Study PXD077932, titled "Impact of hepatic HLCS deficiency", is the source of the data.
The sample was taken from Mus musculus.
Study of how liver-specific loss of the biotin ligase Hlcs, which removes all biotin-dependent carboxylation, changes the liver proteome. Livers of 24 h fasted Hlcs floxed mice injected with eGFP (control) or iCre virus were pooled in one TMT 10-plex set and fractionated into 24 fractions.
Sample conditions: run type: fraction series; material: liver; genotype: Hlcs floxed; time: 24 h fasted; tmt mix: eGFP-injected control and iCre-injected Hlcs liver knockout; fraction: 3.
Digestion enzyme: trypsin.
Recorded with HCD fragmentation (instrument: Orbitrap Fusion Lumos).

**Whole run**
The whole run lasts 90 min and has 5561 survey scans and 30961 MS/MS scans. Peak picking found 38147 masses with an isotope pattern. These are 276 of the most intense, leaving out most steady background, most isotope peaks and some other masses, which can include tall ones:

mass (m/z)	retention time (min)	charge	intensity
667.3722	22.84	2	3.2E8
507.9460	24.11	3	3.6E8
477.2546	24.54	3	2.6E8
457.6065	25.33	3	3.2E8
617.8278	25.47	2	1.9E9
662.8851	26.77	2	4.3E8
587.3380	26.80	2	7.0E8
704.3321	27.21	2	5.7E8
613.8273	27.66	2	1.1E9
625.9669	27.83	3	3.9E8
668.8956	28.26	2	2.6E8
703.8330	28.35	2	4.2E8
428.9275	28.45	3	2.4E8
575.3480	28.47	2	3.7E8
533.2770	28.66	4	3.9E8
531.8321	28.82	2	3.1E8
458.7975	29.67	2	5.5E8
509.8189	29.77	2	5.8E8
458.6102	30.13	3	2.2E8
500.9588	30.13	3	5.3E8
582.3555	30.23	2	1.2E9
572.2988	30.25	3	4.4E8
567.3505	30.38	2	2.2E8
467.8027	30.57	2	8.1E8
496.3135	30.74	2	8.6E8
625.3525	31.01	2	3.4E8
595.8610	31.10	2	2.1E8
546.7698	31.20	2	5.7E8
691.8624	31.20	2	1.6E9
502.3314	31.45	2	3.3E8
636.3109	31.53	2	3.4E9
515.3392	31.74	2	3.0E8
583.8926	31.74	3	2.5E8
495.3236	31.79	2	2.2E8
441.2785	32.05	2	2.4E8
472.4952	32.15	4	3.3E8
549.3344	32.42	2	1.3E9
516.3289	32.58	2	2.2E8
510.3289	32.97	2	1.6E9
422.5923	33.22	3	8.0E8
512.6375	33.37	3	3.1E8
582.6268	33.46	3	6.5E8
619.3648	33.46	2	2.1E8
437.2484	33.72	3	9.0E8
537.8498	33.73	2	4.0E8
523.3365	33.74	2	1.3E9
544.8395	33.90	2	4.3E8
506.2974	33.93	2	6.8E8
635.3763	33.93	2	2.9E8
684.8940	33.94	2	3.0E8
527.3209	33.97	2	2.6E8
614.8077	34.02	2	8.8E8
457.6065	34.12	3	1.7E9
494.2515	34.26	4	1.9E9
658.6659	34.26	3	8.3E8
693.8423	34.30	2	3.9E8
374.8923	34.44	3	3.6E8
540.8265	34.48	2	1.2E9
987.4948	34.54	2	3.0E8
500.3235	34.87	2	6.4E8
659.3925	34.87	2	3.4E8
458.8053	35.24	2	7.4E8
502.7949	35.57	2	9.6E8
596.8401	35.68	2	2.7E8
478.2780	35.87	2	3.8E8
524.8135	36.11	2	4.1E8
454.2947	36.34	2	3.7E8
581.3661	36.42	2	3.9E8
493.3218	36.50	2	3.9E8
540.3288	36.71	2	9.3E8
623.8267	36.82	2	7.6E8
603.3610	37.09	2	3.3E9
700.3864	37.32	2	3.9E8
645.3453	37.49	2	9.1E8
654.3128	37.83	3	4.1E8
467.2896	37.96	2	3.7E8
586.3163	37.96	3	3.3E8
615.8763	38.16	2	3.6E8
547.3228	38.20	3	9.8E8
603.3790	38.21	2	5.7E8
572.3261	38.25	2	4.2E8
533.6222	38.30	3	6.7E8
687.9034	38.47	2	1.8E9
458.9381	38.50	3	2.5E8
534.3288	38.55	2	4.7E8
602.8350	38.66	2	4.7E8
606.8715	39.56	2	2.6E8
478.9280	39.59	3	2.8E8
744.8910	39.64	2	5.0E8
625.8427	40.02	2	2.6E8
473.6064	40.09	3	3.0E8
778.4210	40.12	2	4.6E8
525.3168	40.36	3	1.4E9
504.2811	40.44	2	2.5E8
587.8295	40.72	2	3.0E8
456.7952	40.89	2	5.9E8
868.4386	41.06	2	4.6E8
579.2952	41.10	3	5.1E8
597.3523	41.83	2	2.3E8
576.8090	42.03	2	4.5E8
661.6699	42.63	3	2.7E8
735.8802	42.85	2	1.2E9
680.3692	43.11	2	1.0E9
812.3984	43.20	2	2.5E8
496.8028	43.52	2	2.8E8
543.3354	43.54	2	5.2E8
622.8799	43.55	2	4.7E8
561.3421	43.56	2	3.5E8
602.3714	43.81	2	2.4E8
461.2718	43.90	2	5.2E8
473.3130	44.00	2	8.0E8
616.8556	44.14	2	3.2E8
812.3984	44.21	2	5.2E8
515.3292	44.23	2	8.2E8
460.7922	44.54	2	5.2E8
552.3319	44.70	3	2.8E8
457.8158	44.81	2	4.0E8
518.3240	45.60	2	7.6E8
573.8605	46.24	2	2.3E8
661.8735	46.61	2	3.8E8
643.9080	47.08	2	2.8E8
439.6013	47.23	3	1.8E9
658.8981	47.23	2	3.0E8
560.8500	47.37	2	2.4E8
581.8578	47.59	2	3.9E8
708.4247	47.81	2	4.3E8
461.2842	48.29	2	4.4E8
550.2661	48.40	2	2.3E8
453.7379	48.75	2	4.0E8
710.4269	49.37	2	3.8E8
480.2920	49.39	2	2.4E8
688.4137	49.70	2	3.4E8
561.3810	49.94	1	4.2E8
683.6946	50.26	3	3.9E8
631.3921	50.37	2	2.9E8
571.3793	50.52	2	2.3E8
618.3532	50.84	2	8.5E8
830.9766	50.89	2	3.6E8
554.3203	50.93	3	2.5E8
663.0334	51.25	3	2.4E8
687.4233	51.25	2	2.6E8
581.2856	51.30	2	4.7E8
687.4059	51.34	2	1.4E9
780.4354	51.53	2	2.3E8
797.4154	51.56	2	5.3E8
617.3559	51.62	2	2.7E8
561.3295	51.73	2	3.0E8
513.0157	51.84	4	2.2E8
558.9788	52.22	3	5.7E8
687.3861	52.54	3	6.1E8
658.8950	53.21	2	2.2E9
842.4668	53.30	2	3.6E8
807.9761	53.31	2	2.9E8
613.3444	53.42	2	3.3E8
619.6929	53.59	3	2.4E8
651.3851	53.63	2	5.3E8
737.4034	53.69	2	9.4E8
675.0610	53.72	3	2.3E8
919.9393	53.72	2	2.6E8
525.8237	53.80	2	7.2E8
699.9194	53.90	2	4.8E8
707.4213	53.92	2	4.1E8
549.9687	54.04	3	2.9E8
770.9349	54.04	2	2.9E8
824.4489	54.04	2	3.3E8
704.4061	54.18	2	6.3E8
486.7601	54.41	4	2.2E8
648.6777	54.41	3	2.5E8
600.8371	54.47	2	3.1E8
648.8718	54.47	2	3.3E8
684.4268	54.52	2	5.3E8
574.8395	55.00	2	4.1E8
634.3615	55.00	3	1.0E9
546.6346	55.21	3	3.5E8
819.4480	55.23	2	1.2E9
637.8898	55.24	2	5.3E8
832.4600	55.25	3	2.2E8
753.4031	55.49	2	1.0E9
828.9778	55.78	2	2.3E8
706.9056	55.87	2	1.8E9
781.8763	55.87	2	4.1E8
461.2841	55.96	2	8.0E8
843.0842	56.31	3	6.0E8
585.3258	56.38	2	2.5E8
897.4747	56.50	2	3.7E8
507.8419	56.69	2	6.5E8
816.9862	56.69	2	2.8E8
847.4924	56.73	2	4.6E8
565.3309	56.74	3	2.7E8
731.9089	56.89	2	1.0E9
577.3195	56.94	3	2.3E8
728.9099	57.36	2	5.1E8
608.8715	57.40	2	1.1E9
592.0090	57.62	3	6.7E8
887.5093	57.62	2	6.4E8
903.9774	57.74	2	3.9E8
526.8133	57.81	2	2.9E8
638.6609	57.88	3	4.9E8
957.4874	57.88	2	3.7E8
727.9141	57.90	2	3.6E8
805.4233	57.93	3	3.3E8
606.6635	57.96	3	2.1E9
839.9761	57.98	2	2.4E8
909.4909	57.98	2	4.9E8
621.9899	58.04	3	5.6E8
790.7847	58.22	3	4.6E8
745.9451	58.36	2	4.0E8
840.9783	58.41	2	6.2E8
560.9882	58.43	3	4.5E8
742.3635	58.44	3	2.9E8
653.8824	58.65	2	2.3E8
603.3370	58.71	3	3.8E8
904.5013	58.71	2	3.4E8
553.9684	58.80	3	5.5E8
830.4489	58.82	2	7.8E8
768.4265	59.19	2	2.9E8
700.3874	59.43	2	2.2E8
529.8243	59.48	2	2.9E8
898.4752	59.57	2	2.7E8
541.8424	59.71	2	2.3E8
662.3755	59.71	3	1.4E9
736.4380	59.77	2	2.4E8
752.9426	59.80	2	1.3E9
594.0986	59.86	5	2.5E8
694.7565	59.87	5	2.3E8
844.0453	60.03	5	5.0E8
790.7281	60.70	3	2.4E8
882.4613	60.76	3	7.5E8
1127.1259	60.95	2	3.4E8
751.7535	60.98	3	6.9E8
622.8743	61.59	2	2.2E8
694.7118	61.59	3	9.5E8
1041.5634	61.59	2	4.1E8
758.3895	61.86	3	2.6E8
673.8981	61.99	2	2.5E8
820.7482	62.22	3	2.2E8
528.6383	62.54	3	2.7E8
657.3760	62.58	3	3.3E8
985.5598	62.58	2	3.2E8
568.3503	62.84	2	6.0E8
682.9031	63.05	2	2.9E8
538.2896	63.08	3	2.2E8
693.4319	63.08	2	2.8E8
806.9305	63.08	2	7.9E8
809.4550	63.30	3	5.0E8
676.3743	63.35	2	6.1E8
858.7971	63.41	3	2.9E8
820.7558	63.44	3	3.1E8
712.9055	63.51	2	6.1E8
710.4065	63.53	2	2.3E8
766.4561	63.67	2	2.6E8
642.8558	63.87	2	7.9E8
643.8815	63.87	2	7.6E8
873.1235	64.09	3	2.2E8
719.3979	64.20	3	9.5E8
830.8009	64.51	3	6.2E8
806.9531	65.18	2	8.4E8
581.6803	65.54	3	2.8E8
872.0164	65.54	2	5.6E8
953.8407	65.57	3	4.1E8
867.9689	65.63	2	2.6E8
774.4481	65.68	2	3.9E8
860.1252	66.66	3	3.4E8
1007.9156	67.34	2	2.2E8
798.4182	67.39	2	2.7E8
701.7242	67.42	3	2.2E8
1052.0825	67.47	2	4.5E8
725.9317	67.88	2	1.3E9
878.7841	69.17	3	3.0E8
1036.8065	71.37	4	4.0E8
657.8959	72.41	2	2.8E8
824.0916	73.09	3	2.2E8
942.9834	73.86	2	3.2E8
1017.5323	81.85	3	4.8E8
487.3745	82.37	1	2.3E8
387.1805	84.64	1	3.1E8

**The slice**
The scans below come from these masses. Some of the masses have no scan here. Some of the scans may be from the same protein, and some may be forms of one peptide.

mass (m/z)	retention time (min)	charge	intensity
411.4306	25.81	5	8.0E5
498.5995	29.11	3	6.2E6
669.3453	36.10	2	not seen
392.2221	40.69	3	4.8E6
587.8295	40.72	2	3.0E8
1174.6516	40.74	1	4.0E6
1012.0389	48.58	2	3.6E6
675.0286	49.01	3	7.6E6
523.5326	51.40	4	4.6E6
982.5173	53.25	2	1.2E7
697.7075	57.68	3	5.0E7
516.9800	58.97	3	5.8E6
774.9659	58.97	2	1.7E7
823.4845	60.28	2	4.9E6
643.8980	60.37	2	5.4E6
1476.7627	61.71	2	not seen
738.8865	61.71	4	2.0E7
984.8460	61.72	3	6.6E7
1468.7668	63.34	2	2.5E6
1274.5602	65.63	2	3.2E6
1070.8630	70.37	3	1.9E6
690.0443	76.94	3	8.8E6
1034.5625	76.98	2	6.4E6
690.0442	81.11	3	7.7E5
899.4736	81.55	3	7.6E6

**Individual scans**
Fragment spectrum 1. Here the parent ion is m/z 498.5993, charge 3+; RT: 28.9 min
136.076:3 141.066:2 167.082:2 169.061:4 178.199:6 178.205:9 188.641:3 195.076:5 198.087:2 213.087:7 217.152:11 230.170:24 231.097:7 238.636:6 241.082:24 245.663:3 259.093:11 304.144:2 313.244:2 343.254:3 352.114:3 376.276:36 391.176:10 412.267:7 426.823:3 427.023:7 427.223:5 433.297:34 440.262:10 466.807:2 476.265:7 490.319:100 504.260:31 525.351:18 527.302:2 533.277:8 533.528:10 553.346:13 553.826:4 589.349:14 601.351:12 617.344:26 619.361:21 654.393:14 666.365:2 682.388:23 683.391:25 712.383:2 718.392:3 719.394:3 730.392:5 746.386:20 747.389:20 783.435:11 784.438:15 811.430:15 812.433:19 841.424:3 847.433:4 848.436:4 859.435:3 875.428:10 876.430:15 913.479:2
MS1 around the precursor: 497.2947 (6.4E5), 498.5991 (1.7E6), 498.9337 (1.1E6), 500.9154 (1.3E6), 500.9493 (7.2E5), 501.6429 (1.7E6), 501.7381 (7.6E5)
Best hit: RM[Oxidation]SLIEEEGGK[TMT6plex] (99%)
Ion assignments:
188.641,y1²⁺
217.152,y2²⁺
230.170,tag ion
231.097,int. EE-CO
241.082,int. EE-H2O
245.663,y3²⁺
259.093,int. EE
304.144,b2
376.276,y1
391.176,b3
433.297,y2
440.262,b4-CH4SO
476.265,a4
490.319,y3
504.260,b4
553.346,b5-CH4SO
589.349,a5
601.351,y4-H2O
617.344,b5
619.361,y4
682.388,b6-CH4SO
718.392,a6
730.392,y5-H2O
746.386,b6
811.430,b7-CH4SO
847.433,a7
859.435,y6-H2O
875.428,b7

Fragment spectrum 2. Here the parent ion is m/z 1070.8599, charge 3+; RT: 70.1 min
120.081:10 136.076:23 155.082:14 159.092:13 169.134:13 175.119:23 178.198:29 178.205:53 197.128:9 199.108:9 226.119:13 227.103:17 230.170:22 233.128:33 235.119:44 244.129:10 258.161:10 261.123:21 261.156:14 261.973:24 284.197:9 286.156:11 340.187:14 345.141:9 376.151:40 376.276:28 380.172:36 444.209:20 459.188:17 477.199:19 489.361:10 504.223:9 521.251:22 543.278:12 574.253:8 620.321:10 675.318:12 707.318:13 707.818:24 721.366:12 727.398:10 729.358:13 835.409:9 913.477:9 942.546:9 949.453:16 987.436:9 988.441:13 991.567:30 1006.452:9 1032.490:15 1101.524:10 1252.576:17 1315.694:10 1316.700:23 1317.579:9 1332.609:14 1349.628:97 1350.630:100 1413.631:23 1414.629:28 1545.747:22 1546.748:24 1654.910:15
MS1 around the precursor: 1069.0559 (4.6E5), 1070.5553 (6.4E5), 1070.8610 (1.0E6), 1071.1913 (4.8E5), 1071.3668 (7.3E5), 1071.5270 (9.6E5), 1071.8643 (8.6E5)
Best hit: WVDTQVVLALPYDTPVPGYM[Oxidation]NNTVNTMR (80%); alternatively WVDTQVVLALPYDTPVP[Oxidation]GYMNNTVNTMR (10%)
Same sequence; the site is what is uncertain.
Ion assignments for the first candidate:
136.076,Y immonium
159.092,W immonium
175.119,y1
258.161,a2
286.156,b2
504.223,y4-NH3
521.251,y4
620.321,y5
675.318,y12-CH4SO²⁺
707.318,y12²⁺
721.366,y6
729.358,b6
835.409,y7
949.453,y8
1032.490,y9-CH4SO
1252.576,y11-CH4SO
1349.628,y12-CH4SO
1350.630,y12-CH4SO 13C
1413.631,y12
1414.629,y12 13C
1545.747,y14-CH4SO
1546.748,y14-CH4SO 13C

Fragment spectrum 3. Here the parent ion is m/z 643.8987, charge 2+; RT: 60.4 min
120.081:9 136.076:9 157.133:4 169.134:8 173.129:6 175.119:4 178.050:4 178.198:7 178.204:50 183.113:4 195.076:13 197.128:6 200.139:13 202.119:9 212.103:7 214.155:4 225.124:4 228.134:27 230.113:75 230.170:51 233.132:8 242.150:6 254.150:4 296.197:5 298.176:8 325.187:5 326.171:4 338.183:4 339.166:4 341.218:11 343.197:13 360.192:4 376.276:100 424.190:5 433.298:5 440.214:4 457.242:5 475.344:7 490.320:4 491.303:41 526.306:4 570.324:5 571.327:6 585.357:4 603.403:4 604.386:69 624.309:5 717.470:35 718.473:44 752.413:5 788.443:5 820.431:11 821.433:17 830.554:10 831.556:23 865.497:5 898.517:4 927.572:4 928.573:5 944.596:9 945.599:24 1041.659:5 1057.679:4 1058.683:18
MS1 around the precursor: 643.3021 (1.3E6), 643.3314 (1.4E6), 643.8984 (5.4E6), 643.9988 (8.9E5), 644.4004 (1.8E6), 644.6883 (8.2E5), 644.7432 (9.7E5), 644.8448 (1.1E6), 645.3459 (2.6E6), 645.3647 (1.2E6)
Best hit: TQLNLLLDK[TMT6plex] (99%)
Ion assignments:
200.139,int. LN-CO
202.119,a2
212.103,b2-H2O
214.155,int. QL-CO
228.134,int. LN
230.113,b2
230.170,tag ion
242.150,int. QL
325.187,b3-H2O
326.171,b3-NH3
341.218,int. LNL
343.197,b3
376.276,y1
440.214,b4-NH3
457.242,b4
491.303,y2
570.324,b5
604.386,y3
717.470,y4
830.554,y5
927.572,y6-NH3
944.596,y6
1057.679,y7

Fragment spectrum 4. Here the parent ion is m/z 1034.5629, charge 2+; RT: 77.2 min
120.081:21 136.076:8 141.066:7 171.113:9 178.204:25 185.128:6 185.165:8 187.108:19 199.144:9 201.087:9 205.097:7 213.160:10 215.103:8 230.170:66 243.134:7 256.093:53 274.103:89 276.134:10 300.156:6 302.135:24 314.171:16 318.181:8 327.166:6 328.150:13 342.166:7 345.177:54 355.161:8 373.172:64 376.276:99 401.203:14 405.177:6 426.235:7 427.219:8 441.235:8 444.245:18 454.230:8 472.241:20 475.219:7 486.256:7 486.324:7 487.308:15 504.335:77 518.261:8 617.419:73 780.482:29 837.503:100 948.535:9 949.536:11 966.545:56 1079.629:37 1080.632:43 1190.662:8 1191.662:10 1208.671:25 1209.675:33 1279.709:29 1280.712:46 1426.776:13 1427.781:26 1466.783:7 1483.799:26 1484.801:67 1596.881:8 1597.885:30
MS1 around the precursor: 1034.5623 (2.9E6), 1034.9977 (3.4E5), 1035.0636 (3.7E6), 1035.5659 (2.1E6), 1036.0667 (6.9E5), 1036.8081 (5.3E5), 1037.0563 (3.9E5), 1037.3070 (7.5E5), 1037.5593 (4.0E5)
Best hit: ASDVVLGFAELEGYLQK[TMT6plex] (99%)
Ion assignments:
120.081,F immonium
136.076,Y immonium
141.066,b2-H2O
171.113,int. LG
185.165,int. VL-CO
187.108,int. DV-CO
199.144,int. VV
201.087,int. AE
205.097,int. GF
213.160,int. VL
215.103,int. DV
230.170,tag ion
243.134,int. EL
256.093,b3-H2O
274.103,b3
276.134,int. GFA
300.156,int. LEG
302.135,int. SDV
314.171,int. DVV
318.181,int. LGF
345.177,a4
355.161,b4-H2O
373.172,b4
376.276,y1
401.203,int. SDVV
405.177,int. GFAE
444.245,a5
454.230,b5-H2O
472.241,b5
486.324,y2-H2O
487.308,y2-NH3
504.335,y2
617.419,y3
780.482,y4
837.503,y5
948.535,y6-H2O
966.545,y6
1079.629,y7
1080.632,y7 13C
1190.662,y8-H2O
1191.662,y8-H2O 13C
1208.671,y8
1209.675,y8 13C
1279.709,y9
1426.776,y10
1466.783,y11-NH3
1483.799,y11
1596.881,y12

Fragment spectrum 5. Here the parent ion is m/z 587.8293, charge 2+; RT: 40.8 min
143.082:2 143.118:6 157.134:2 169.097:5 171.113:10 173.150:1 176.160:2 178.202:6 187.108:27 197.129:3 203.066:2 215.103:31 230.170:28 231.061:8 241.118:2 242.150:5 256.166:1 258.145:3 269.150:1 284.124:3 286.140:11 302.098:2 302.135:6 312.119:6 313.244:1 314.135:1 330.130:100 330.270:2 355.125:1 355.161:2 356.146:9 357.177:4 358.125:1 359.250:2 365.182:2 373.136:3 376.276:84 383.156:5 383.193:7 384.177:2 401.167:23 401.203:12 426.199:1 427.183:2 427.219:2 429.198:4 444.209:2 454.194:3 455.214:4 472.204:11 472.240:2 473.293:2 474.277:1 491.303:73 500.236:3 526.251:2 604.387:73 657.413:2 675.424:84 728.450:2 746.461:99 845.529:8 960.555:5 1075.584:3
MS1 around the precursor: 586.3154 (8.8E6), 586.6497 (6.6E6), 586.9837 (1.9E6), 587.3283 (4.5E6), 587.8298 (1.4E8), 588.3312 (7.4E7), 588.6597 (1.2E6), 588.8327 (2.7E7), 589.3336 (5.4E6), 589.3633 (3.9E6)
Best hit: VDDVAALDK[TMT6plex] (99%)
Ion assignments:
143.082,int. AA
143.118,int. VA-CO
171.113,int. VA
187.108,a2
203.066,int. DD-CO
215.103,b2
230.170,tag ion
231.061,int. DD
242.150,int. VAA
256.166,int. AAL
286.140,int. DVA
302.135,a3
312.119,b3-H2O
330.130,b3
357.177,int. DVAA
359.250,y1-NH3
376.276,y1
401.167,int. DDVA
401.203,a4
429.198,b4
472.240,a5
473.293,y2-H2O
474.277,y2-NH3
491.303,y2
500.236,b5
604.387,y3
657.413,y4-H2O
675.424,y4
728.450,y5-H2O
746.461,y5
845.529,y6
960.555,y7
1075.584,y8

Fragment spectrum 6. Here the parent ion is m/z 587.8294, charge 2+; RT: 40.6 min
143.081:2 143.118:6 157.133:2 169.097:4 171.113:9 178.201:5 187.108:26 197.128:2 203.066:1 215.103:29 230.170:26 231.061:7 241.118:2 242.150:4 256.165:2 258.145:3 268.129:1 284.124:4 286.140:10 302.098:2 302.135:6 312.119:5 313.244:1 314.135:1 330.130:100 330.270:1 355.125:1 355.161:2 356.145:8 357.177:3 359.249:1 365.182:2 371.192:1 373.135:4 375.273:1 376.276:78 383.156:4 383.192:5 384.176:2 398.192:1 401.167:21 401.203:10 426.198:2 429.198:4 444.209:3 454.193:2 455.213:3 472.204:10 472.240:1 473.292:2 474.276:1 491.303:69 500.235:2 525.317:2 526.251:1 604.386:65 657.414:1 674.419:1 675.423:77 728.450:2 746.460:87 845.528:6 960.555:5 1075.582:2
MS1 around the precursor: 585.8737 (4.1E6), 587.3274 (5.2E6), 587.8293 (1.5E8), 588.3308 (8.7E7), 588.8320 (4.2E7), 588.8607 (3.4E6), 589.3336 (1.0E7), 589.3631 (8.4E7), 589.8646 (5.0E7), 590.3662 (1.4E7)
The same precursor as scan 5 and at about the same time. Recurring here: that scan's y1, y2, y3, y4, y5, y6, y7 and y8.
Best hit: VDDVAALDK[TMT6plex] (99%)
Ion assignments:
143.081,int. AA
143.118,int. VA-CO
171.113,int. VA
187.108,a2
203.066,int. DD-CO
215.103,b2
230.170,tag ion
231.061,int. DD
242.150,int. VAA
256.165,int. AAL
286.140,int. DVA
302.135,a3
312.119,b3-H2O
330.130,b3
357.177,int. DVAA
359.249,y1-NH3
371.192,int. AALD
376.276,y1
401.167,int. DDVA
401.203,a4
429.198,b4
472.240,a5
473.292,y2-H2O
474.276,y2-NH3
491.303,y2
500.235,b5
604.386,y3
657.414,y4-H2O
675.423,y4
728.450,y5-H2O
746.460,y5
845.528,y6
960.555,y7
1075.582,y8

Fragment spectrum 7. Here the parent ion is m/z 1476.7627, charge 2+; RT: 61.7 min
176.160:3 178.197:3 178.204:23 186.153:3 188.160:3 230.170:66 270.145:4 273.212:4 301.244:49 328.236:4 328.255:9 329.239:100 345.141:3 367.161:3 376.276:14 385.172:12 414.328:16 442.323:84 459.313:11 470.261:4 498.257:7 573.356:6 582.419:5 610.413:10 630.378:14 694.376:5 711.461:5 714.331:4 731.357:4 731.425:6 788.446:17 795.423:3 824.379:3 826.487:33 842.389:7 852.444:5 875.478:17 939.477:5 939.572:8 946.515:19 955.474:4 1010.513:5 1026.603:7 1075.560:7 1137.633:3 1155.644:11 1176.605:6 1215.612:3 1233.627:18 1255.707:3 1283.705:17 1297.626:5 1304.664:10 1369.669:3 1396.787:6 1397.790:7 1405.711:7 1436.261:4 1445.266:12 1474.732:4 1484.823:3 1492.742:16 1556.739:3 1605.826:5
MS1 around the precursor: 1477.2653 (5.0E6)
Best hit: [TMT6plex]-VIPATDLSEQISTAGTEASGTGNM[Oxidation]K[TMT6plex] (99%)
Ion assignments:
230.170,tag ion
270.145,int. PAT
301.244,a1
329.239,b1
345.141,int. SEQ
376.276,y1
385.172,int. PATD
414.328,a2
442.323,b2
459.313,y2-CH4SO
498.257,int. PATDL
573.356,y3-CH4SO
582.419,a4
610.413,b4
630.378,y4-CH4SO
694.376,y4
711.461,b5
731.425,y5-CH4SO
788.446,y6-CH4SO
795.423,y5
826.487,b6
852.444,y6
875.478,y7-CH4SO
939.477,y7
939.572,b7
946.515,y8-CH4SO
1010.513,y8
1026.603,b8
1075.560,y9-CH4SO
1137.633,b9-H2O
1155.644,b9
1176.605,y10-CH4SO
1233.627,y11-CH4SO
1255.707,a10
1283.705,b10
1297.626,y11
1304.664,y12-CH4SO
1396.787,b11
1397.790,b11 13C
1405.711,y13-CH4SO
1492.742,y14-CH4SO
1556.739,y14
1605.826,y15-CH4SO

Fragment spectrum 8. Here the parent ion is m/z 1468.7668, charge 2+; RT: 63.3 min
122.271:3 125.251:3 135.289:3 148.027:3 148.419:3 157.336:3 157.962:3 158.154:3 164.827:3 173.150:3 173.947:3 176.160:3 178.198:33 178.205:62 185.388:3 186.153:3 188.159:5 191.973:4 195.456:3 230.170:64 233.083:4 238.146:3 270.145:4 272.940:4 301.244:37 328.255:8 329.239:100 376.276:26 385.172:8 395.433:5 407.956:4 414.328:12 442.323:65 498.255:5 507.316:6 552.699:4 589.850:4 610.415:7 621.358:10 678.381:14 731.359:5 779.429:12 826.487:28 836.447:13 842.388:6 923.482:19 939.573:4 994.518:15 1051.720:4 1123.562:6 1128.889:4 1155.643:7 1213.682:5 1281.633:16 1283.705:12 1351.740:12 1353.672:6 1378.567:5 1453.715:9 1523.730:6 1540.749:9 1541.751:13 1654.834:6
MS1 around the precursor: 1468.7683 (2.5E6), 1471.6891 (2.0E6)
Relative to scan 7, this peptide measures about 15.99 Da lighter. Shared peaks include scan 7's b1, b2, b4, b6, b7, b9, b10 and y1. Moved by the same mass: scan 7's y4 to 678.381, y5 to 779.429, y6 to 836.447, y7 to 923.482, y8 to 994.518.
Best hit: [TMT6plex]-VIPATDLSEQISTAGTEASGTGNMK[TMT6plex] (99%)
Ion assignments:
230.170,tag ion
270.145,int. PAT
301.244,a1
329.239,b1
376.276,y1
385.172,int. PATD
414.328,a2
442.323,b2
498.255,int. PATDL
507.316,y2
610.415,b4
621.358,y3
678.381,y4
779.429,y5
826.487,b6
836.447,y6
923.482,y7
939.573,b7
994.518,y8
1123.562,y9
1155.643,b9
1281.633,y11
1283.705,b10
1453.715,y13
1523.730,y14-NH3
1540.749,y14
1541.751,y14 13C

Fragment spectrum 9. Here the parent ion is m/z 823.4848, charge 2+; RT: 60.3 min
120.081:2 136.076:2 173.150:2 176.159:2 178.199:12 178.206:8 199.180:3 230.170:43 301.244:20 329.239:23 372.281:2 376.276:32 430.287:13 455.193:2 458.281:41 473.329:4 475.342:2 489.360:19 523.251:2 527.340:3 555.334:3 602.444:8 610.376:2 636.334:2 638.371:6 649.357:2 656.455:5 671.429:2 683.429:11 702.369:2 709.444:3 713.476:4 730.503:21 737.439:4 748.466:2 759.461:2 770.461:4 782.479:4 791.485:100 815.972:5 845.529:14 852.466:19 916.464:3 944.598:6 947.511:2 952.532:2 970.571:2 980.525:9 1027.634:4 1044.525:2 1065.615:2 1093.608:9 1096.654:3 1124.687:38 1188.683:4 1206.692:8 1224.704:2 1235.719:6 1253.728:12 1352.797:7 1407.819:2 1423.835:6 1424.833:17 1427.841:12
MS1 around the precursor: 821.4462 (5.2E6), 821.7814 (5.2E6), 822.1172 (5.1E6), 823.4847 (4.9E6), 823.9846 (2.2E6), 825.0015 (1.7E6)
Best hit: [TMT6plex]-VEPM[Oxidation]VDQLLK[TMT6plex] (99%)
Ion assignments:
230.170,tag ion
301.244,a1
329.239,b1
376.276,y1
430.287,a2
458.281,b2
489.360,y2
527.340,a3
555.334,b3
602.444,y3
638.371,b4-CH4SO
702.369,b4
713.476,y4-NH3
730.503,y4
737.439,b5-CH4SO
791.485,p-CH4SO²⁺
845.529,y5
852.466,b6-CH4SO
916.464,b6
944.598,y6
980.525,b7-CH4SO
1027.634,y7-CH4SO
1044.525,b7
1093.608,b8-CH4SO
1124.687,y8-CH4SO
1188.683,y8
1206.692,b9-CH4SO
1253.728,y9-CH4SO

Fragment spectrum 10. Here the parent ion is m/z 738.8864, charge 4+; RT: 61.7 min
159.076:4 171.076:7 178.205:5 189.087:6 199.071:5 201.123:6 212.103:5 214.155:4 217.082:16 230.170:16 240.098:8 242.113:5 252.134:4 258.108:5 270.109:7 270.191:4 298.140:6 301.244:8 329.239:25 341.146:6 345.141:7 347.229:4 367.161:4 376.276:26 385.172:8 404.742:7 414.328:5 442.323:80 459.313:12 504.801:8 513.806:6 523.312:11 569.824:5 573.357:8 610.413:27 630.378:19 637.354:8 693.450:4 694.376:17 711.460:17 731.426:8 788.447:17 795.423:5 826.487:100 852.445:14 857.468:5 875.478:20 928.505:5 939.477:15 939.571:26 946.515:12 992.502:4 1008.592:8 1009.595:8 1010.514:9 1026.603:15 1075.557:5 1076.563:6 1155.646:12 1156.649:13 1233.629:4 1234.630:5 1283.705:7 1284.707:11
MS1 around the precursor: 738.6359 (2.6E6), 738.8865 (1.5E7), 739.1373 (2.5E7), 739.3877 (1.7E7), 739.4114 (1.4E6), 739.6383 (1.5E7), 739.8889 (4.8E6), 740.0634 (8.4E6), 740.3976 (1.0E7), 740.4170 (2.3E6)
Same neutral mass as scan 7, in a different charge state and at about the same time. Shared peaks include that scan's b9, b10, y1, y4, y5, y6, y7 and y8.
Best hit: [TMT6plex]-VIPATDLSEQISTAGTEASGTGNM[Oxidation]K[TMT6plex] (99%)
Ion assignments:
159.076,int. GT
171.076,int. ST-H2O
189.087,int. ST
199.071,int. TD-H2O
201.123,int. LS
217.082,int. TD
230.170,tag ion
240.098,int. EQ-H2O
258.108,int. EQ
301.244,a1
329.239,b1
345.141,int. SEQ
376.276,y1
385.172,int. PATD
414.328,a2
442.323,b2
459.313,y2-CH4SO
523.312,y2
573.357,y3-CH4SO
610.413,b4
630.378,y4-CH4SO
637.354,y3
693.450,b5-H2O
694.376,y4
711.460,b5
731.426,y5-CH4SO
788.447,y6-CH4SO
795.423,y5
826.487,b6
852.445,y6
875.478,y7-CH4SO
939.477,y7
939.571,b7
946.515,y8-CH4SO
992.502,y8-H2O
1008.592,b8-H2O
1009.595,b8-H2O 13C
1010.514,y8
1026.603,b8
1075.557,y9-CH4SO
1076.563,y9-CH4SO 13C
1155.646,b9
1156.649,b9 13C
1233.629,y11-CH4SO
1234.630,y11-CH4SO 13C
1283.705,b10
1284.707,b10 13C

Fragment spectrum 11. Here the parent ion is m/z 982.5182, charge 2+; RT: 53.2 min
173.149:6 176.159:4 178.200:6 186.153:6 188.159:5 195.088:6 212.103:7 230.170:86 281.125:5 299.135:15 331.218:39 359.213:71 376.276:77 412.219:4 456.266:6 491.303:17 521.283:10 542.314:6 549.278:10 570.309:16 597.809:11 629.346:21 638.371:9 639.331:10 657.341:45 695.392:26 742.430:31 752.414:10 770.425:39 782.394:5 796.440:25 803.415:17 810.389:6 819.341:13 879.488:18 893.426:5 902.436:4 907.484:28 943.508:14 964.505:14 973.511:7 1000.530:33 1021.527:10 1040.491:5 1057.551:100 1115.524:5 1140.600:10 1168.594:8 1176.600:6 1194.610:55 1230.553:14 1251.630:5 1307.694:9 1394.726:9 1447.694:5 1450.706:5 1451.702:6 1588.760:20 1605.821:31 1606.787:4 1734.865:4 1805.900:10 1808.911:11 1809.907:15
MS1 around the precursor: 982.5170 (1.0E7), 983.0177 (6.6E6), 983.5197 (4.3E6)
Best hit: [TMT6plex]-EPNSLHGGFTGFDK[TMT6plex] (99%)
Ion assignments:
195.088,int. HG
212.103,int. PN
230.170,tag ion
281.125,int. PNS-H2O
299.135,int. PNS
331.218,a1
359.213,b1
376.276,y1
412.219,int. PNSL
456.266,b2
491.303,y2
542.314,a3
549.278,int. PNSLH
570.309,b3
597.809,y9²⁺
629.346,a4
638.371,y3
639.331,b4-H2O
657.341,b4
695.392,y4
742.430,a5
752.414,b5-H2O
770.425,b5
796.440,y5
803.415,y13²⁺
879.488,a6
907.484,b6
943.508,y6
964.505,b7
973.511,p-H2O²⁺
1000.530,y7
1021.527,b8
1057.551,y8
1140.600,a9
1168.594,b9
1176.600,y9-H2O
1194.610,y9
1251.630,b10-H2O
1307.694,y10
1394.726,y11
1588.760,b13
1605.821,y13

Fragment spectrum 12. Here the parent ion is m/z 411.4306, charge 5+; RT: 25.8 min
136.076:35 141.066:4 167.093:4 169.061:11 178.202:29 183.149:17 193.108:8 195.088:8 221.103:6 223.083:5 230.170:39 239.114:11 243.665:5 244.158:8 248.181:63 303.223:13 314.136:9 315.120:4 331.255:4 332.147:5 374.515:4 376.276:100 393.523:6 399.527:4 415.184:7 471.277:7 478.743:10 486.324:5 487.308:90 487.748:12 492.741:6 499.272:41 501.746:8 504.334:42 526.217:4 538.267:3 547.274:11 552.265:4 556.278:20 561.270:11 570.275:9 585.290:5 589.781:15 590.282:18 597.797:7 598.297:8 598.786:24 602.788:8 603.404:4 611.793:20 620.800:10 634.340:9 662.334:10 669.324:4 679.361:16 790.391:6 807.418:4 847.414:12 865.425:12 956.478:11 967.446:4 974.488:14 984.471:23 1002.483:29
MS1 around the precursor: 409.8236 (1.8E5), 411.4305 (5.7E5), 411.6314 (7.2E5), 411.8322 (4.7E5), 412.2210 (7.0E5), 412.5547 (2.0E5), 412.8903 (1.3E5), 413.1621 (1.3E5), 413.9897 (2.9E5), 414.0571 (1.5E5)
Best hit: [TMT6plex]-EGTYQGHHTPIVQK[TMT6plex] (99%)
Ion assignments:
136.076,Y immonium
167.093,int. GH-CO
195.088,int. GH
221.103,int. HT-H2O
230.170,tag ion
239.114,int. HT
244.158,y2-NH3²⁺
332.147,int. GHH
376.276,y1
486.324,y2-H2O
487.308,y2-NH3
492.741,b7-H2O²⁺
499.272,b3-H2O
501.746,b7²⁺
504.334,y2
561.270,b8-H2O²⁺
570.275,b8²⁺
603.404,y3
611.793,b9-H2O²⁺
620.800,b9²⁺
662.334,b4-H2O
669.324,b10²⁺
790.391,b5-H2O
847.414,b6-H2O
865.425,b6
974.488,a7
984.471,b7-H2O
1002.483,b7

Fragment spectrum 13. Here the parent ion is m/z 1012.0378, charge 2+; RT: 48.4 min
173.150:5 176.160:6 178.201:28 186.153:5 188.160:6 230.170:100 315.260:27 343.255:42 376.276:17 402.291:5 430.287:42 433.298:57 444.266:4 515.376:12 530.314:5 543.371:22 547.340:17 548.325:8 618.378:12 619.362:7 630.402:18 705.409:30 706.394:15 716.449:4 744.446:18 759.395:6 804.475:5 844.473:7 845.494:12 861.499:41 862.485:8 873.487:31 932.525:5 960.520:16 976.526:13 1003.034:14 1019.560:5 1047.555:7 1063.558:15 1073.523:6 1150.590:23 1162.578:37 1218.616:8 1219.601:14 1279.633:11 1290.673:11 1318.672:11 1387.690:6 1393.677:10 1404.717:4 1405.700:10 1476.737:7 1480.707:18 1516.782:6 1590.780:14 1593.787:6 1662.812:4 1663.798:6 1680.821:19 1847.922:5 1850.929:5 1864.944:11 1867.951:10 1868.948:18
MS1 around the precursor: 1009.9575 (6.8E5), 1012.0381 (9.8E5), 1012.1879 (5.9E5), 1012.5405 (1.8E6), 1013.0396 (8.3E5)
Best hit: [TMT6plex]-ISLSNESSN[Deamidated]GVSANGK[TMT6plex] (99%)
Ion assignments:
230.170,tag ion
315.260,a1
343.255,b1
376.276,y1
402.291,a2
430.287,b2
433.298,y2
515.376,a3
530.314,y3-NH3
543.371,b3
547.340,y3
618.378,y4
630.402,b4
705.409,y5
716.449,a5
744.446,b5
804.475,y6
844.473,y7-NH3
845.494,a6
861.499,y7
873.487,b6
932.525,a7
960.520,b7
976.526,y8
1003.034,p-H2O²⁺
1019.560,a8
1047.555,b8
1063.558,y9
1150.590,y10
1162.578,b9
1219.601,b10
1279.633,y11
1290.673,a11
1318.672,b11
1387.690,b12-H2O
1393.677,y12
1405.700,b12
1476.737,b13
1480.707,y13
1590.780,b14
1593.787,y14
1662.812,y15-H2O
1663.798,y15-NH3
1680.821,y15

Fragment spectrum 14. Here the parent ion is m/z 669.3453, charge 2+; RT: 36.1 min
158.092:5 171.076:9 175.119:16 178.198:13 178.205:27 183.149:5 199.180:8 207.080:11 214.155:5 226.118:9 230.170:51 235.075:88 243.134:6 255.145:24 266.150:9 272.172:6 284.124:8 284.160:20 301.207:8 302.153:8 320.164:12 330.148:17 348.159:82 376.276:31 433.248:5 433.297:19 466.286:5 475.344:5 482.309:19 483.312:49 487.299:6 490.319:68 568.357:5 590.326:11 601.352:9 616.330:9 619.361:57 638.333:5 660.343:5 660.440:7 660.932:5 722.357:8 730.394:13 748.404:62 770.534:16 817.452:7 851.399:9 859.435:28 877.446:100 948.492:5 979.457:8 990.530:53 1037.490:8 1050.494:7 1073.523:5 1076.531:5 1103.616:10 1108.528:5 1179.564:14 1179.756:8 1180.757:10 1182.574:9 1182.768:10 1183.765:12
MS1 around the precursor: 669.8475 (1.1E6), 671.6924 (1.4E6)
Relative to scan 1, this peptide measures about 156.10 Da lighter. Shared peaks include scan 1's y1, y2, y3 and y4. Shifted by that mass: that scan's b3 to 235.075 (b2 here), b4 to 348.159 (b3 here).
Best hit: M[Oxidation]SLIEEEGGK[TMT6plex] (99%)
Ion assignments:
171.076,b2-CH4SO
207.080,a2
230.170,tag ion
235.075,b2
243.134,int. IE
284.160,b3-CH4SO
320.164,a3
330.148,b3-H2O
348.159,b3
376.276,y1
433.297,y2
490.319,y3
601.352,y4-H2O
619.361,y4
660.343,p-H2O²⁺
730.394,y5-H2O
748.404,y5
859.435,y6-H2O
877.446,y6
990.530,y7
1103.616,y8

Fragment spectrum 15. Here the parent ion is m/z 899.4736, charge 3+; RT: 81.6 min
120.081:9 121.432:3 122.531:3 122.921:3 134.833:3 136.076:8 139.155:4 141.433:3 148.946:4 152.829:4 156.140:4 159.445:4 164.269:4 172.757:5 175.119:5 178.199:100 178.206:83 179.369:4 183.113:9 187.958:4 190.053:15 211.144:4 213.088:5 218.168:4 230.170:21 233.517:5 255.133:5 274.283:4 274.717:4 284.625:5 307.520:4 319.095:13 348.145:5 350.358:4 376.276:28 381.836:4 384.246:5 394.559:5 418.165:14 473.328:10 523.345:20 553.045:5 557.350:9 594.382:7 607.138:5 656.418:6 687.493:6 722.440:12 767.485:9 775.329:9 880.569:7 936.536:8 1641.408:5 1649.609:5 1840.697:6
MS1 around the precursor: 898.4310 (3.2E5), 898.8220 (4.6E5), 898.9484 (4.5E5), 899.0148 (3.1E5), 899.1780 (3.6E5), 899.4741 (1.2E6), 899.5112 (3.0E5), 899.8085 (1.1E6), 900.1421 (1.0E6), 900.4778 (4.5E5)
Best hit: [Acetyl]-M[Oxidation]EVASQALGPLVTELYDVQAFK[TMT6plex] (90%)
Ion assignments:
120.081,F immonium
136.076,Y immonium
190.053,b1
230.170,tag ion
319.095,b2
376.276,y1
418.165,b3
523.345,y2
594.382,y3
722.440,y4
775.329,b7
936.536,y6

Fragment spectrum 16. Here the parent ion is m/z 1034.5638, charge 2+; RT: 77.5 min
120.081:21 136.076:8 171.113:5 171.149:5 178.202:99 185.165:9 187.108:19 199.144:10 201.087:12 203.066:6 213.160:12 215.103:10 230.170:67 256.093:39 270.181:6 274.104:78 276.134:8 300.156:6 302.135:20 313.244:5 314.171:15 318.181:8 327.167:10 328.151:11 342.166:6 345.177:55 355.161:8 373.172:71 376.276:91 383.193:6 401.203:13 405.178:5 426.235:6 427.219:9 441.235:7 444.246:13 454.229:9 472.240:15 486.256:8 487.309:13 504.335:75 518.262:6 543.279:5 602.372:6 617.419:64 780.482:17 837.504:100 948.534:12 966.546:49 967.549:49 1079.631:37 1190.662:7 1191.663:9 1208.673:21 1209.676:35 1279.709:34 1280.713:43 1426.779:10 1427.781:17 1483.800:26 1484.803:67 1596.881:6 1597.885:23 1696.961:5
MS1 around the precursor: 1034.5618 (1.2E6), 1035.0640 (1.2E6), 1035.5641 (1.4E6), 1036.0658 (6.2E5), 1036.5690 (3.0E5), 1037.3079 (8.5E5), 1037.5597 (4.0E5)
Same precursor as scan 4 and at about the same time. Recurring here: scan 4's y5, y6, y7, y8, y9, y10, y11 and y12.
Best hit: ASDVVLGFAELEGYLQK[TMT6plex] (99%)
Ion assignments:
120.081,F immonium
136.076,Y immonium
171.113,int. LG
171.149,int. VV-CO
185.165,int. VL-CO
187.108,int. DV-CO
199.144,int. VV
201.087,int. AE
203.066,int. SD
213.160,int. VL
215.103,int. DV
230.170,tag ion
256.093,b3-H2O
270.181,int. VLG
274.104,b3
276.134,int. GFA
300.156,int. LEG
302.135,int. SDV
314.171,int. DVV
318.181,int. LGF
345.177,a4
355.161,b4-H2O
373.172,b4
376.276,y1
401.203,int. SDVV
405.178,int. GFAE
444.246,a5
454.229,b5-H2O
472.240,b5
487.309,y2-NH3
504.335,y2
617.419,y3
780.482,y4
837.504,y5
948.534,y6-H2O
966.546,y6
967.549,y6 13C
1079.631,y7
1190.662,y8-H2O
1191.663,y8-H2O 13C
1208.673,y8
1279.709,y9
1280.713,y9 13C
1426.779,y10
1483.800,y11
1596.881,y12

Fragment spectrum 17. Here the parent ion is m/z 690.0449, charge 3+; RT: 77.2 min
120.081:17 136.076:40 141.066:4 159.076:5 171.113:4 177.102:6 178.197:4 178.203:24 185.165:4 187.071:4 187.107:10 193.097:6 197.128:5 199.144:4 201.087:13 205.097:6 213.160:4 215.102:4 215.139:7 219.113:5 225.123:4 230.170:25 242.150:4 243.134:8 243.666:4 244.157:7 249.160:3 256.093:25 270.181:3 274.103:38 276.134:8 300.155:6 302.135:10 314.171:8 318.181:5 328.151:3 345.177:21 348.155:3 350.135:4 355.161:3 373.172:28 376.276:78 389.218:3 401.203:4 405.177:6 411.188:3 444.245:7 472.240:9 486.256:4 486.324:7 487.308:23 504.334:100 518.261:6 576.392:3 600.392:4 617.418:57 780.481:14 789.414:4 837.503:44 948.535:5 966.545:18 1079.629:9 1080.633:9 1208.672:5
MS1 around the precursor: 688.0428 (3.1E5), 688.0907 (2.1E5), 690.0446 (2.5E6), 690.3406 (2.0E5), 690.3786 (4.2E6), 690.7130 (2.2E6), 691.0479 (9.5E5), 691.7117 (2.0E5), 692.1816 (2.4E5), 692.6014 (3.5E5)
The same neutral mass as scan 16, in a different charge state and at about the same time. The peaks in common include scan 16's y1, y2, y3, y4, y5, y6, y7 and y8.
Best hit: ASDVVLGFAELEGYLQK[TMT6plex] (99%)
Ion assignments:
120.081,F immonium
136.076,Y immonium
141.066,b2-H2O
159.076,b2
171.113,int. LG
177.102,int. GF-CO
185.165,int. VL-CO
187.071,int. EG
187.107,int. DV-CO
199.144,int. VV
201.087,int. AE
205.097,int. GF
213.160,int. VL
215.102,int. DV
215.139,int. EL-CO
219.113,int. FA
225.123,int. EL-H2O
230.170,tag ion
242.150,int. LQ
243.134,int. EL
244.157,y2-NH3²⁺
256.093,b3-H2O
270.181,int. VLG
274.103,b3
276.134,int. GFA
300.155,int. LEG
302.135,int. SDV
314.171,int. DVV
318.181,int. LGF
345.177,a4
348.155,int. FAE
350.135,int. EGY
355.161,b4-H2O
373.172,b4
376.276,y1
389.218,int. LGFA
401.203,int. SDVV
405.177,int. GFAE
444.245,a5
472.240,b5
486.324,y2-H2O
487.308,y2-NH3
504.334,y2
600.392,y3-NH3
617.418,y3
780.481,y4
789.414,b8
837.503,y5
948.535,y6-H2O
966.545,y6
1079.629,y7
1080.633,y7 13C
1208.672,y8

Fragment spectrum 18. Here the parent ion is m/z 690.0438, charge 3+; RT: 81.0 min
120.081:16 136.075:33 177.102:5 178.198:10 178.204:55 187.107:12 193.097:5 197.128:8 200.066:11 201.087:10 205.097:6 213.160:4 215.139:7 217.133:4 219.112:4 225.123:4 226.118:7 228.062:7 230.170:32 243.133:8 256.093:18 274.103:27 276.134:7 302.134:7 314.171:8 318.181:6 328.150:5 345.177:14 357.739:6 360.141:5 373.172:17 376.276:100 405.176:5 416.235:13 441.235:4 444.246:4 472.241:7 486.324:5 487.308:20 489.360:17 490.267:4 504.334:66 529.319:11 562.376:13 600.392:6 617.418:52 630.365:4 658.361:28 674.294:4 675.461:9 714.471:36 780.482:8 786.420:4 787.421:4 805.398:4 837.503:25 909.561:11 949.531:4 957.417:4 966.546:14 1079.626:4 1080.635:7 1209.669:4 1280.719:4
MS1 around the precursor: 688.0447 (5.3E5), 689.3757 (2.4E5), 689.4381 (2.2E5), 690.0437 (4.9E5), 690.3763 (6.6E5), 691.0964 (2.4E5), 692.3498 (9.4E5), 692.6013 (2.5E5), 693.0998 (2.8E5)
Same neutral mass as scan 4, in a different charge state, but 4 min later. The peaks in common include scan 4's b5, y1, y2, y3, y4, y5, y6 and y7.
Best hit: ASDVVLGFAELEGYLQK[TMT6plex] (99%)
Ion assignments:
120.081,F immonium
136.075,Y immonium
177.102,int. GF-CO
201.087,int. AE
205.097,int. GF
213.160,int. VL
215.139,int. EL-CO
219.112,int. FA
225.123,int. EL-H2O
230.170,tag ion
243.133,int. EL
256.093,b3-H2O
274.103,b3
276.134,int. GFA
302.134,int. SDV
314.171,int. DVV
318.181,int. LGF
345.177,a4
373.172,b4
376.276,y1
405.176,int. GFAE
444.246,a5
472.241,b5
486.324,y2-H2O
487.308,y2-NH3
504.334,y2
600.392,y3-NH3
617.418,y3
780.482,y4
837.503,y5
966.546,y6
1079.626,y7

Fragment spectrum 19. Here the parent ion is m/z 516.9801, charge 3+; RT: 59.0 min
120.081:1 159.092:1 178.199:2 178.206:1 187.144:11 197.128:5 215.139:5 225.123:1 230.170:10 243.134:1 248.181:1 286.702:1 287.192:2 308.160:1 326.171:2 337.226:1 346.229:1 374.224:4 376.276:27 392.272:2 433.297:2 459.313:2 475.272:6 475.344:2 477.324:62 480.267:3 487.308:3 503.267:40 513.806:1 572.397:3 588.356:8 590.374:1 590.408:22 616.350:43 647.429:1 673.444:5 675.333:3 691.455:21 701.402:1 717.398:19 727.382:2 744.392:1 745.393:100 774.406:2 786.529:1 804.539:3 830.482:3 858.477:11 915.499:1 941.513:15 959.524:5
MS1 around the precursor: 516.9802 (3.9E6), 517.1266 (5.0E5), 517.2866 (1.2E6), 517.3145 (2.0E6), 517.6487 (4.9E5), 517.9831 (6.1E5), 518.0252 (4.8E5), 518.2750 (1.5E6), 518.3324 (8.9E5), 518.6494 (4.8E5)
Best hit: [TMT6plex]-GSELEITLTK[TMT6plex] (99%)
Ion assignments:
187.144,int. IT-CO
197.128,int. IT-H2O
215.139,int. IT
225.123,int. EL-H2O
230.170,tag ion
243.134,int. EL
286.702,y3-H2O²⁺
287.192,b1
337.226,y4-H2O²⁺
346.229,y4²⁺
374.224,b2
376.276,y1
459.313,y2-H2O
475.272,a3
477.324,y2
503.267,b3
572.397,y3-H2O
588.356,y8²⁺
590.408,y3
616.350,b4
673.444,y4-H2O
691.455,y4
717.398,a5
727.382,b5-H2O
745.393,b5
786.529,y5-H2O
804.539,y5
830.482,a6
858.477,b6
941.513,b7-H2O
959.524,b7

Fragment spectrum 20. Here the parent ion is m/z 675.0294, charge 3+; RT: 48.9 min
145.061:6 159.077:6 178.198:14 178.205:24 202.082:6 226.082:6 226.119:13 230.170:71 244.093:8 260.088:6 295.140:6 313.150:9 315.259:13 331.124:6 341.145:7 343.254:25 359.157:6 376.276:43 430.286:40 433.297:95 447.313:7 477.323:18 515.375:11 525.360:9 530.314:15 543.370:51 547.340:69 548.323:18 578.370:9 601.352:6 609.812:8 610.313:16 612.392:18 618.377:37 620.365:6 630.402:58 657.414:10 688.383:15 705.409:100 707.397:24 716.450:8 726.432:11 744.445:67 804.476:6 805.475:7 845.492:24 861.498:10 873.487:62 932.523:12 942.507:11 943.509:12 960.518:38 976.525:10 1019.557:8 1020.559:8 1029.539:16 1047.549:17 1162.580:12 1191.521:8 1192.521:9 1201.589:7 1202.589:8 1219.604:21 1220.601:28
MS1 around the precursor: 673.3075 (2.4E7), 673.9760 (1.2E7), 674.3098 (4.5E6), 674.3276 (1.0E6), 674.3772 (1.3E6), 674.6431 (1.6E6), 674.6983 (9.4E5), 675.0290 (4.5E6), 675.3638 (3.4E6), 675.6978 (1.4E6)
Same neutral mass as scan 13, in a different charge state. Shared peaks include that scan's y1, y2, y3, y4, y5, y6, y7 and y8.
Best hit: [TMT6plex]-ISLSNESSN[Deamidated]GVSANGK[TMT6plex] (99%)
Ion assignments:
159.077,int. SA
202.082,int. SN
226.082,int. NE-H2O
230.170,tag ion
244.093,int. NE
260.088,int. SN[Deamidated]G
315.259,a1
331.124,int. SNE
343.254,b1
359.157,int. SN[Deamidated]GV
376.276,y1
430.286,b2
433.297,y2
515.375,a3
525.360,b3-H2O
530.314,y3-NH3
543.370,b3
547.340,y3
601.352,y4-NH3
612.392,b4-H2O
618.377,y4
630.402,b4
688.383,y5-NH3
705.409,y5
716.450,a5
726.432,b5-H2O
744.445,b5
804.476,y6
845.492,a6
861.498,y7
873.487,b6
932.523,a7
942.507,b7-H2O
943.509,b7-H2O 13C
960.518,b7
976.525,y8
1019.557,a8
1020.559,a8 13C
1029.539,b8-H2O
1047.549,b8
1162.580,b9
1201.589,b10-H2O
1202.589,b10-H2O 13C
1219.604,b10
1220.601,b10 13C

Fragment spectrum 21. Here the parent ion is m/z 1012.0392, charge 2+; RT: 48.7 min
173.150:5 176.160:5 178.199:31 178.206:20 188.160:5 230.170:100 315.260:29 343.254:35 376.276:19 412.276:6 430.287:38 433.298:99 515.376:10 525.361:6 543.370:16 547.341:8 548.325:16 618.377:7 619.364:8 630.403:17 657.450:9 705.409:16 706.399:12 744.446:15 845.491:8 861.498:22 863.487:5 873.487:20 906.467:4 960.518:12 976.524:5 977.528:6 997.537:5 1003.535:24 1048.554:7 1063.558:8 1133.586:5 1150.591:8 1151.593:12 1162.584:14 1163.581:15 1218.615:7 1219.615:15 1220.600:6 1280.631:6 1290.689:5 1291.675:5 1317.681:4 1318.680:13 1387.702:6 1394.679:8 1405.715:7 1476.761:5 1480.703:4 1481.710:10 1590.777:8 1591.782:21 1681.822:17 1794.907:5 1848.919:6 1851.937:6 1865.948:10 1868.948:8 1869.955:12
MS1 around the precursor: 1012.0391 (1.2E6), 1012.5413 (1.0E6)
The same neutral mass as scan 20, in a different charge state and at about the same time. Recurring here: scan 20's b9, y1, y2, y3, y4, y5, y7 and y8.
Best hit: [TMT6plex]-ISLSNESSN[Deamidated]GVSANGK[TMT6plex] (98%)
Ion assignments:
230.170,tag ion
315.260,a1
343.254,b1
376.276,y1
412.276,b2-H2O
430.287,b2
433.298,y2
515.376,a3
525.361,b3-H2O
543.370,b3
547.341,y3
618.377,y4
630.403,b4
705.409,y5
744.446,b5
845.491,a6
861.498,y7
873.487,b6
960.518,b7
976.524,y8
977.528,y8 13C
1003.535,p-NH3²⁺
1063.558,y9
1150.591,y10
1162.584,b9
1163.581,b9 13C
1318.680,b11
1387.702,b12-H2O
1480.703,y13
1590.777,b14

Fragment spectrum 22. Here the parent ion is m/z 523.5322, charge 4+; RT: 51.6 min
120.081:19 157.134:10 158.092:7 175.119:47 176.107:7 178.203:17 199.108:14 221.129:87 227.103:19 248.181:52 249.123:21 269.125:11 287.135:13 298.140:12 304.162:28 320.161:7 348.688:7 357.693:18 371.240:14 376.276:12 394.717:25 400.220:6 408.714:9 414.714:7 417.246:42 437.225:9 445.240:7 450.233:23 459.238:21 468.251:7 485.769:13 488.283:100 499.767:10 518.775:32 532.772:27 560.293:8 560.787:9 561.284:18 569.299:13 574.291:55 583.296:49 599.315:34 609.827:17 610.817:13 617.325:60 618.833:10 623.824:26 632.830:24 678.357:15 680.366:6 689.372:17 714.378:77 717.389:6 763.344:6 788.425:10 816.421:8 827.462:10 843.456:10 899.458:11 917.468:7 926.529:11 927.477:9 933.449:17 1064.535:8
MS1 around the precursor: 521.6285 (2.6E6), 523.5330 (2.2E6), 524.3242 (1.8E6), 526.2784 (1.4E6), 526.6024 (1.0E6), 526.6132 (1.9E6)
Best hit: [TMT6plex]-TFAYTNHTVLPEALER (99%)
Ion assignments:
120.081,F immonium
158.092,y1-NH3
175.119,y1
199.108,int. PE-CO
227.103,int. PE
287.135,y2-NH3
298.140,int. PEA
304.162,y2
348.688,y6-H2O²⁺
357.693,y6²⁺
400.220,y3-NH3
417.246,y3
488.283,y4
532.772,b7²⁺
574.291,b8-H2O²⁺
583.296,b8²⁺
599.315,y5-H2O
617.325,y5
623.824,b9-H2O²⁺
632.830,b9²⁺
680.366,b10-H2O²⁺
689.372,b10²⁺
714.378,y6
827.462,y7
926.529,y8
927.477,b6
1064.535,b7

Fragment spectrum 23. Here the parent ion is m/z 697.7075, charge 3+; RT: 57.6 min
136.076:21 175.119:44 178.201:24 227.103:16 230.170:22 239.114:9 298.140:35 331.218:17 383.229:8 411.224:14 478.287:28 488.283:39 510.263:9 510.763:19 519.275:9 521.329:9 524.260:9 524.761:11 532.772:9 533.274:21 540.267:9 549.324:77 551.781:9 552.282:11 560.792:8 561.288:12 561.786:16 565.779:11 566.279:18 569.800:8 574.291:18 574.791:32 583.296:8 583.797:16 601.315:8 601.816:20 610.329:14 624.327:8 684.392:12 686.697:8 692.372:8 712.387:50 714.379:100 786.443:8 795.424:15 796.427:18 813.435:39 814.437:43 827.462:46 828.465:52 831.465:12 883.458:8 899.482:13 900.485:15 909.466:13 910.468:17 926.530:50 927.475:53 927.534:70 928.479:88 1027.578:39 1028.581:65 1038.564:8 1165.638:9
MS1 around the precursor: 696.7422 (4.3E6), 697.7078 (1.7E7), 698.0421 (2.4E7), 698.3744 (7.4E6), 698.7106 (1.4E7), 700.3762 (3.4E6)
The same neutral mass as scan 22, at another charge, but 6 min later. Recurring here: scan 22's b6, b7²⁺, b8²⁺, y1, y4, y6, y7 and y8.
Best hit: [TMT6plex]-TFAYTNHTVLPEALER (99%)
Ion assignments:
136.076,Y immonium
175.119,y1
227.103,int. PE
230.170,tag ion
239.114,int. HT
298.140,int. PEA
331.218,b1
411.224,int. LPEA
478.287,b2
488.283,y4
521.329,a3
524.260,b7-NH3²⁺
524.761,b7-NH3²⁺ 13C
532.772,b7²⁺
540.267,int. PEALE
549.324,b3
574.291,b8-H2O²⁺
583.296,b8²⁺
684.392,a4
712.387,b4
714.379,y6
795.424,b5-H2O
813.435,b5
827.462,y7
899.482,a6
900.485,a6 13C
909.466,b6-H2O
926.530,y8
927.475,b6
1027.578,y9

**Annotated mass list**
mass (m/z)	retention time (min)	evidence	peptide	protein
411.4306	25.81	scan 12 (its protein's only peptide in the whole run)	[TMT6plex]-EGTYQGHHTPIVQK[TMT6plex]	mt-Co3 (rests on one peptide)
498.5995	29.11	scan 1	RM[Oxidation]SLIEEEGGK[TMT6plex]	Pygl
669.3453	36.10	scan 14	M[Oxidation]SLIEEEGGK[TMT6plex]	Pygl
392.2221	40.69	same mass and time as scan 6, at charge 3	VDDVAALDK[TMT6plex]	Pygl
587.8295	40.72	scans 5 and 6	VDDVAALDK[TMT6plex]	Pygl
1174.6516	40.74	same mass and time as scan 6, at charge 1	VDDVAALDK[TMT6plex]	Pygl
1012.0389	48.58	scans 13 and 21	[TMT6plex]-ISLSNESSN[Deamidated]GVSANGK[TMT6plex]	Pygl
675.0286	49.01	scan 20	[TMT6plex]-ISLSNESSN[Deamidated]GVSANGK[TMT6plex]	Pygl
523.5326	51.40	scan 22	[TMT6plex]-TFAYTNHTVLPEALER	Pygl
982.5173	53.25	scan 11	[TMT6plex]-EPNSLHGGFTGFDK[TMT6plex]	Galm
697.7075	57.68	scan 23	[TMT6plex]-TFAYTNHTVLPEALER	Pygl
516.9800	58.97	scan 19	[TMT6plex]-GSELEITLTK[TMT6plex]	Iars1
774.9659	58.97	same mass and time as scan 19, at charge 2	[TMT6plex]-GSELEITLTK[TMT6plex]	Iars1
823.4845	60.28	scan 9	[TMT6plex]-VEPM[Oxidation]VDQLLK[TMT6plex]	Iars1
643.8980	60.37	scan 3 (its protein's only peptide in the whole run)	TQLNLLLDK[TMT6plex]	Myo6 (rests on one peptide)
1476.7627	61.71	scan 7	[TMT6plex]-VIPATDLSEQISTAGTEASGTGNM[Oxidation]K[TMT6plex]	Pygl
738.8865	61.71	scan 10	[TMT6plex]-VIPATDLSEQISTAGTEASGTGNM[Oxidation]K[TMT6plex]	Pygl
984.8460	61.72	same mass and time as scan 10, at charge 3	[TMT6plex]-VIPATDLSEQISTAGTEASGTGNM[Oxidation]K[TMT6plex]	Pygl
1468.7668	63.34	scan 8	[TMT6plex]-VIPATDLSEQISTAGTEASGTGNMK[TMT6plex]	Pygl
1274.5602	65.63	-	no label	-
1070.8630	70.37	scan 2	WVDTQVVLALPYDTPVPGYM[Oxidation]NNTVNTMR (site uncertain)	Pygl
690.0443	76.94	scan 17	ASDVVLGFAELEGYLQK[TMT6plex]	Galm
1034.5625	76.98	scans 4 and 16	ASDVVLGFAELEGYLQK[TMT6plex]	Galm
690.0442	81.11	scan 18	ASDVVLGFAELEGYLQK[TMT6plex]	Galm
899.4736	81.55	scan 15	[Acetyl]-M[Oxidation]EVASQALGPLVTELYDVQAFK[TMT6plex]	Umps

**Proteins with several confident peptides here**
- Scans 1, 2, 5, 6, 7, 8, 10, 13, 14, 20, 21, 22 and 23: 7 peptides of Glycogen phosphorylase, liver form (Pygl, Q9ET01). These scans cover residues 216-243, 372-387, 428-438, 657-681, 716-724 and 835-850 of its 850 residues.
- Scans 4, 11, 16, 17 and 18: 2 peptides of Galactose mutarotase (Galm, Q8K157). These scans cover residues 52-68 and 102-115 of its 342 residues.
- Scans 9 and 19: 2 peptides of Isoleucine--tRNA ligase, cytoplasmic (Iars1, Q8BU30). These scans cover residues 419-428 and 1062-1071 of its 1262 residues.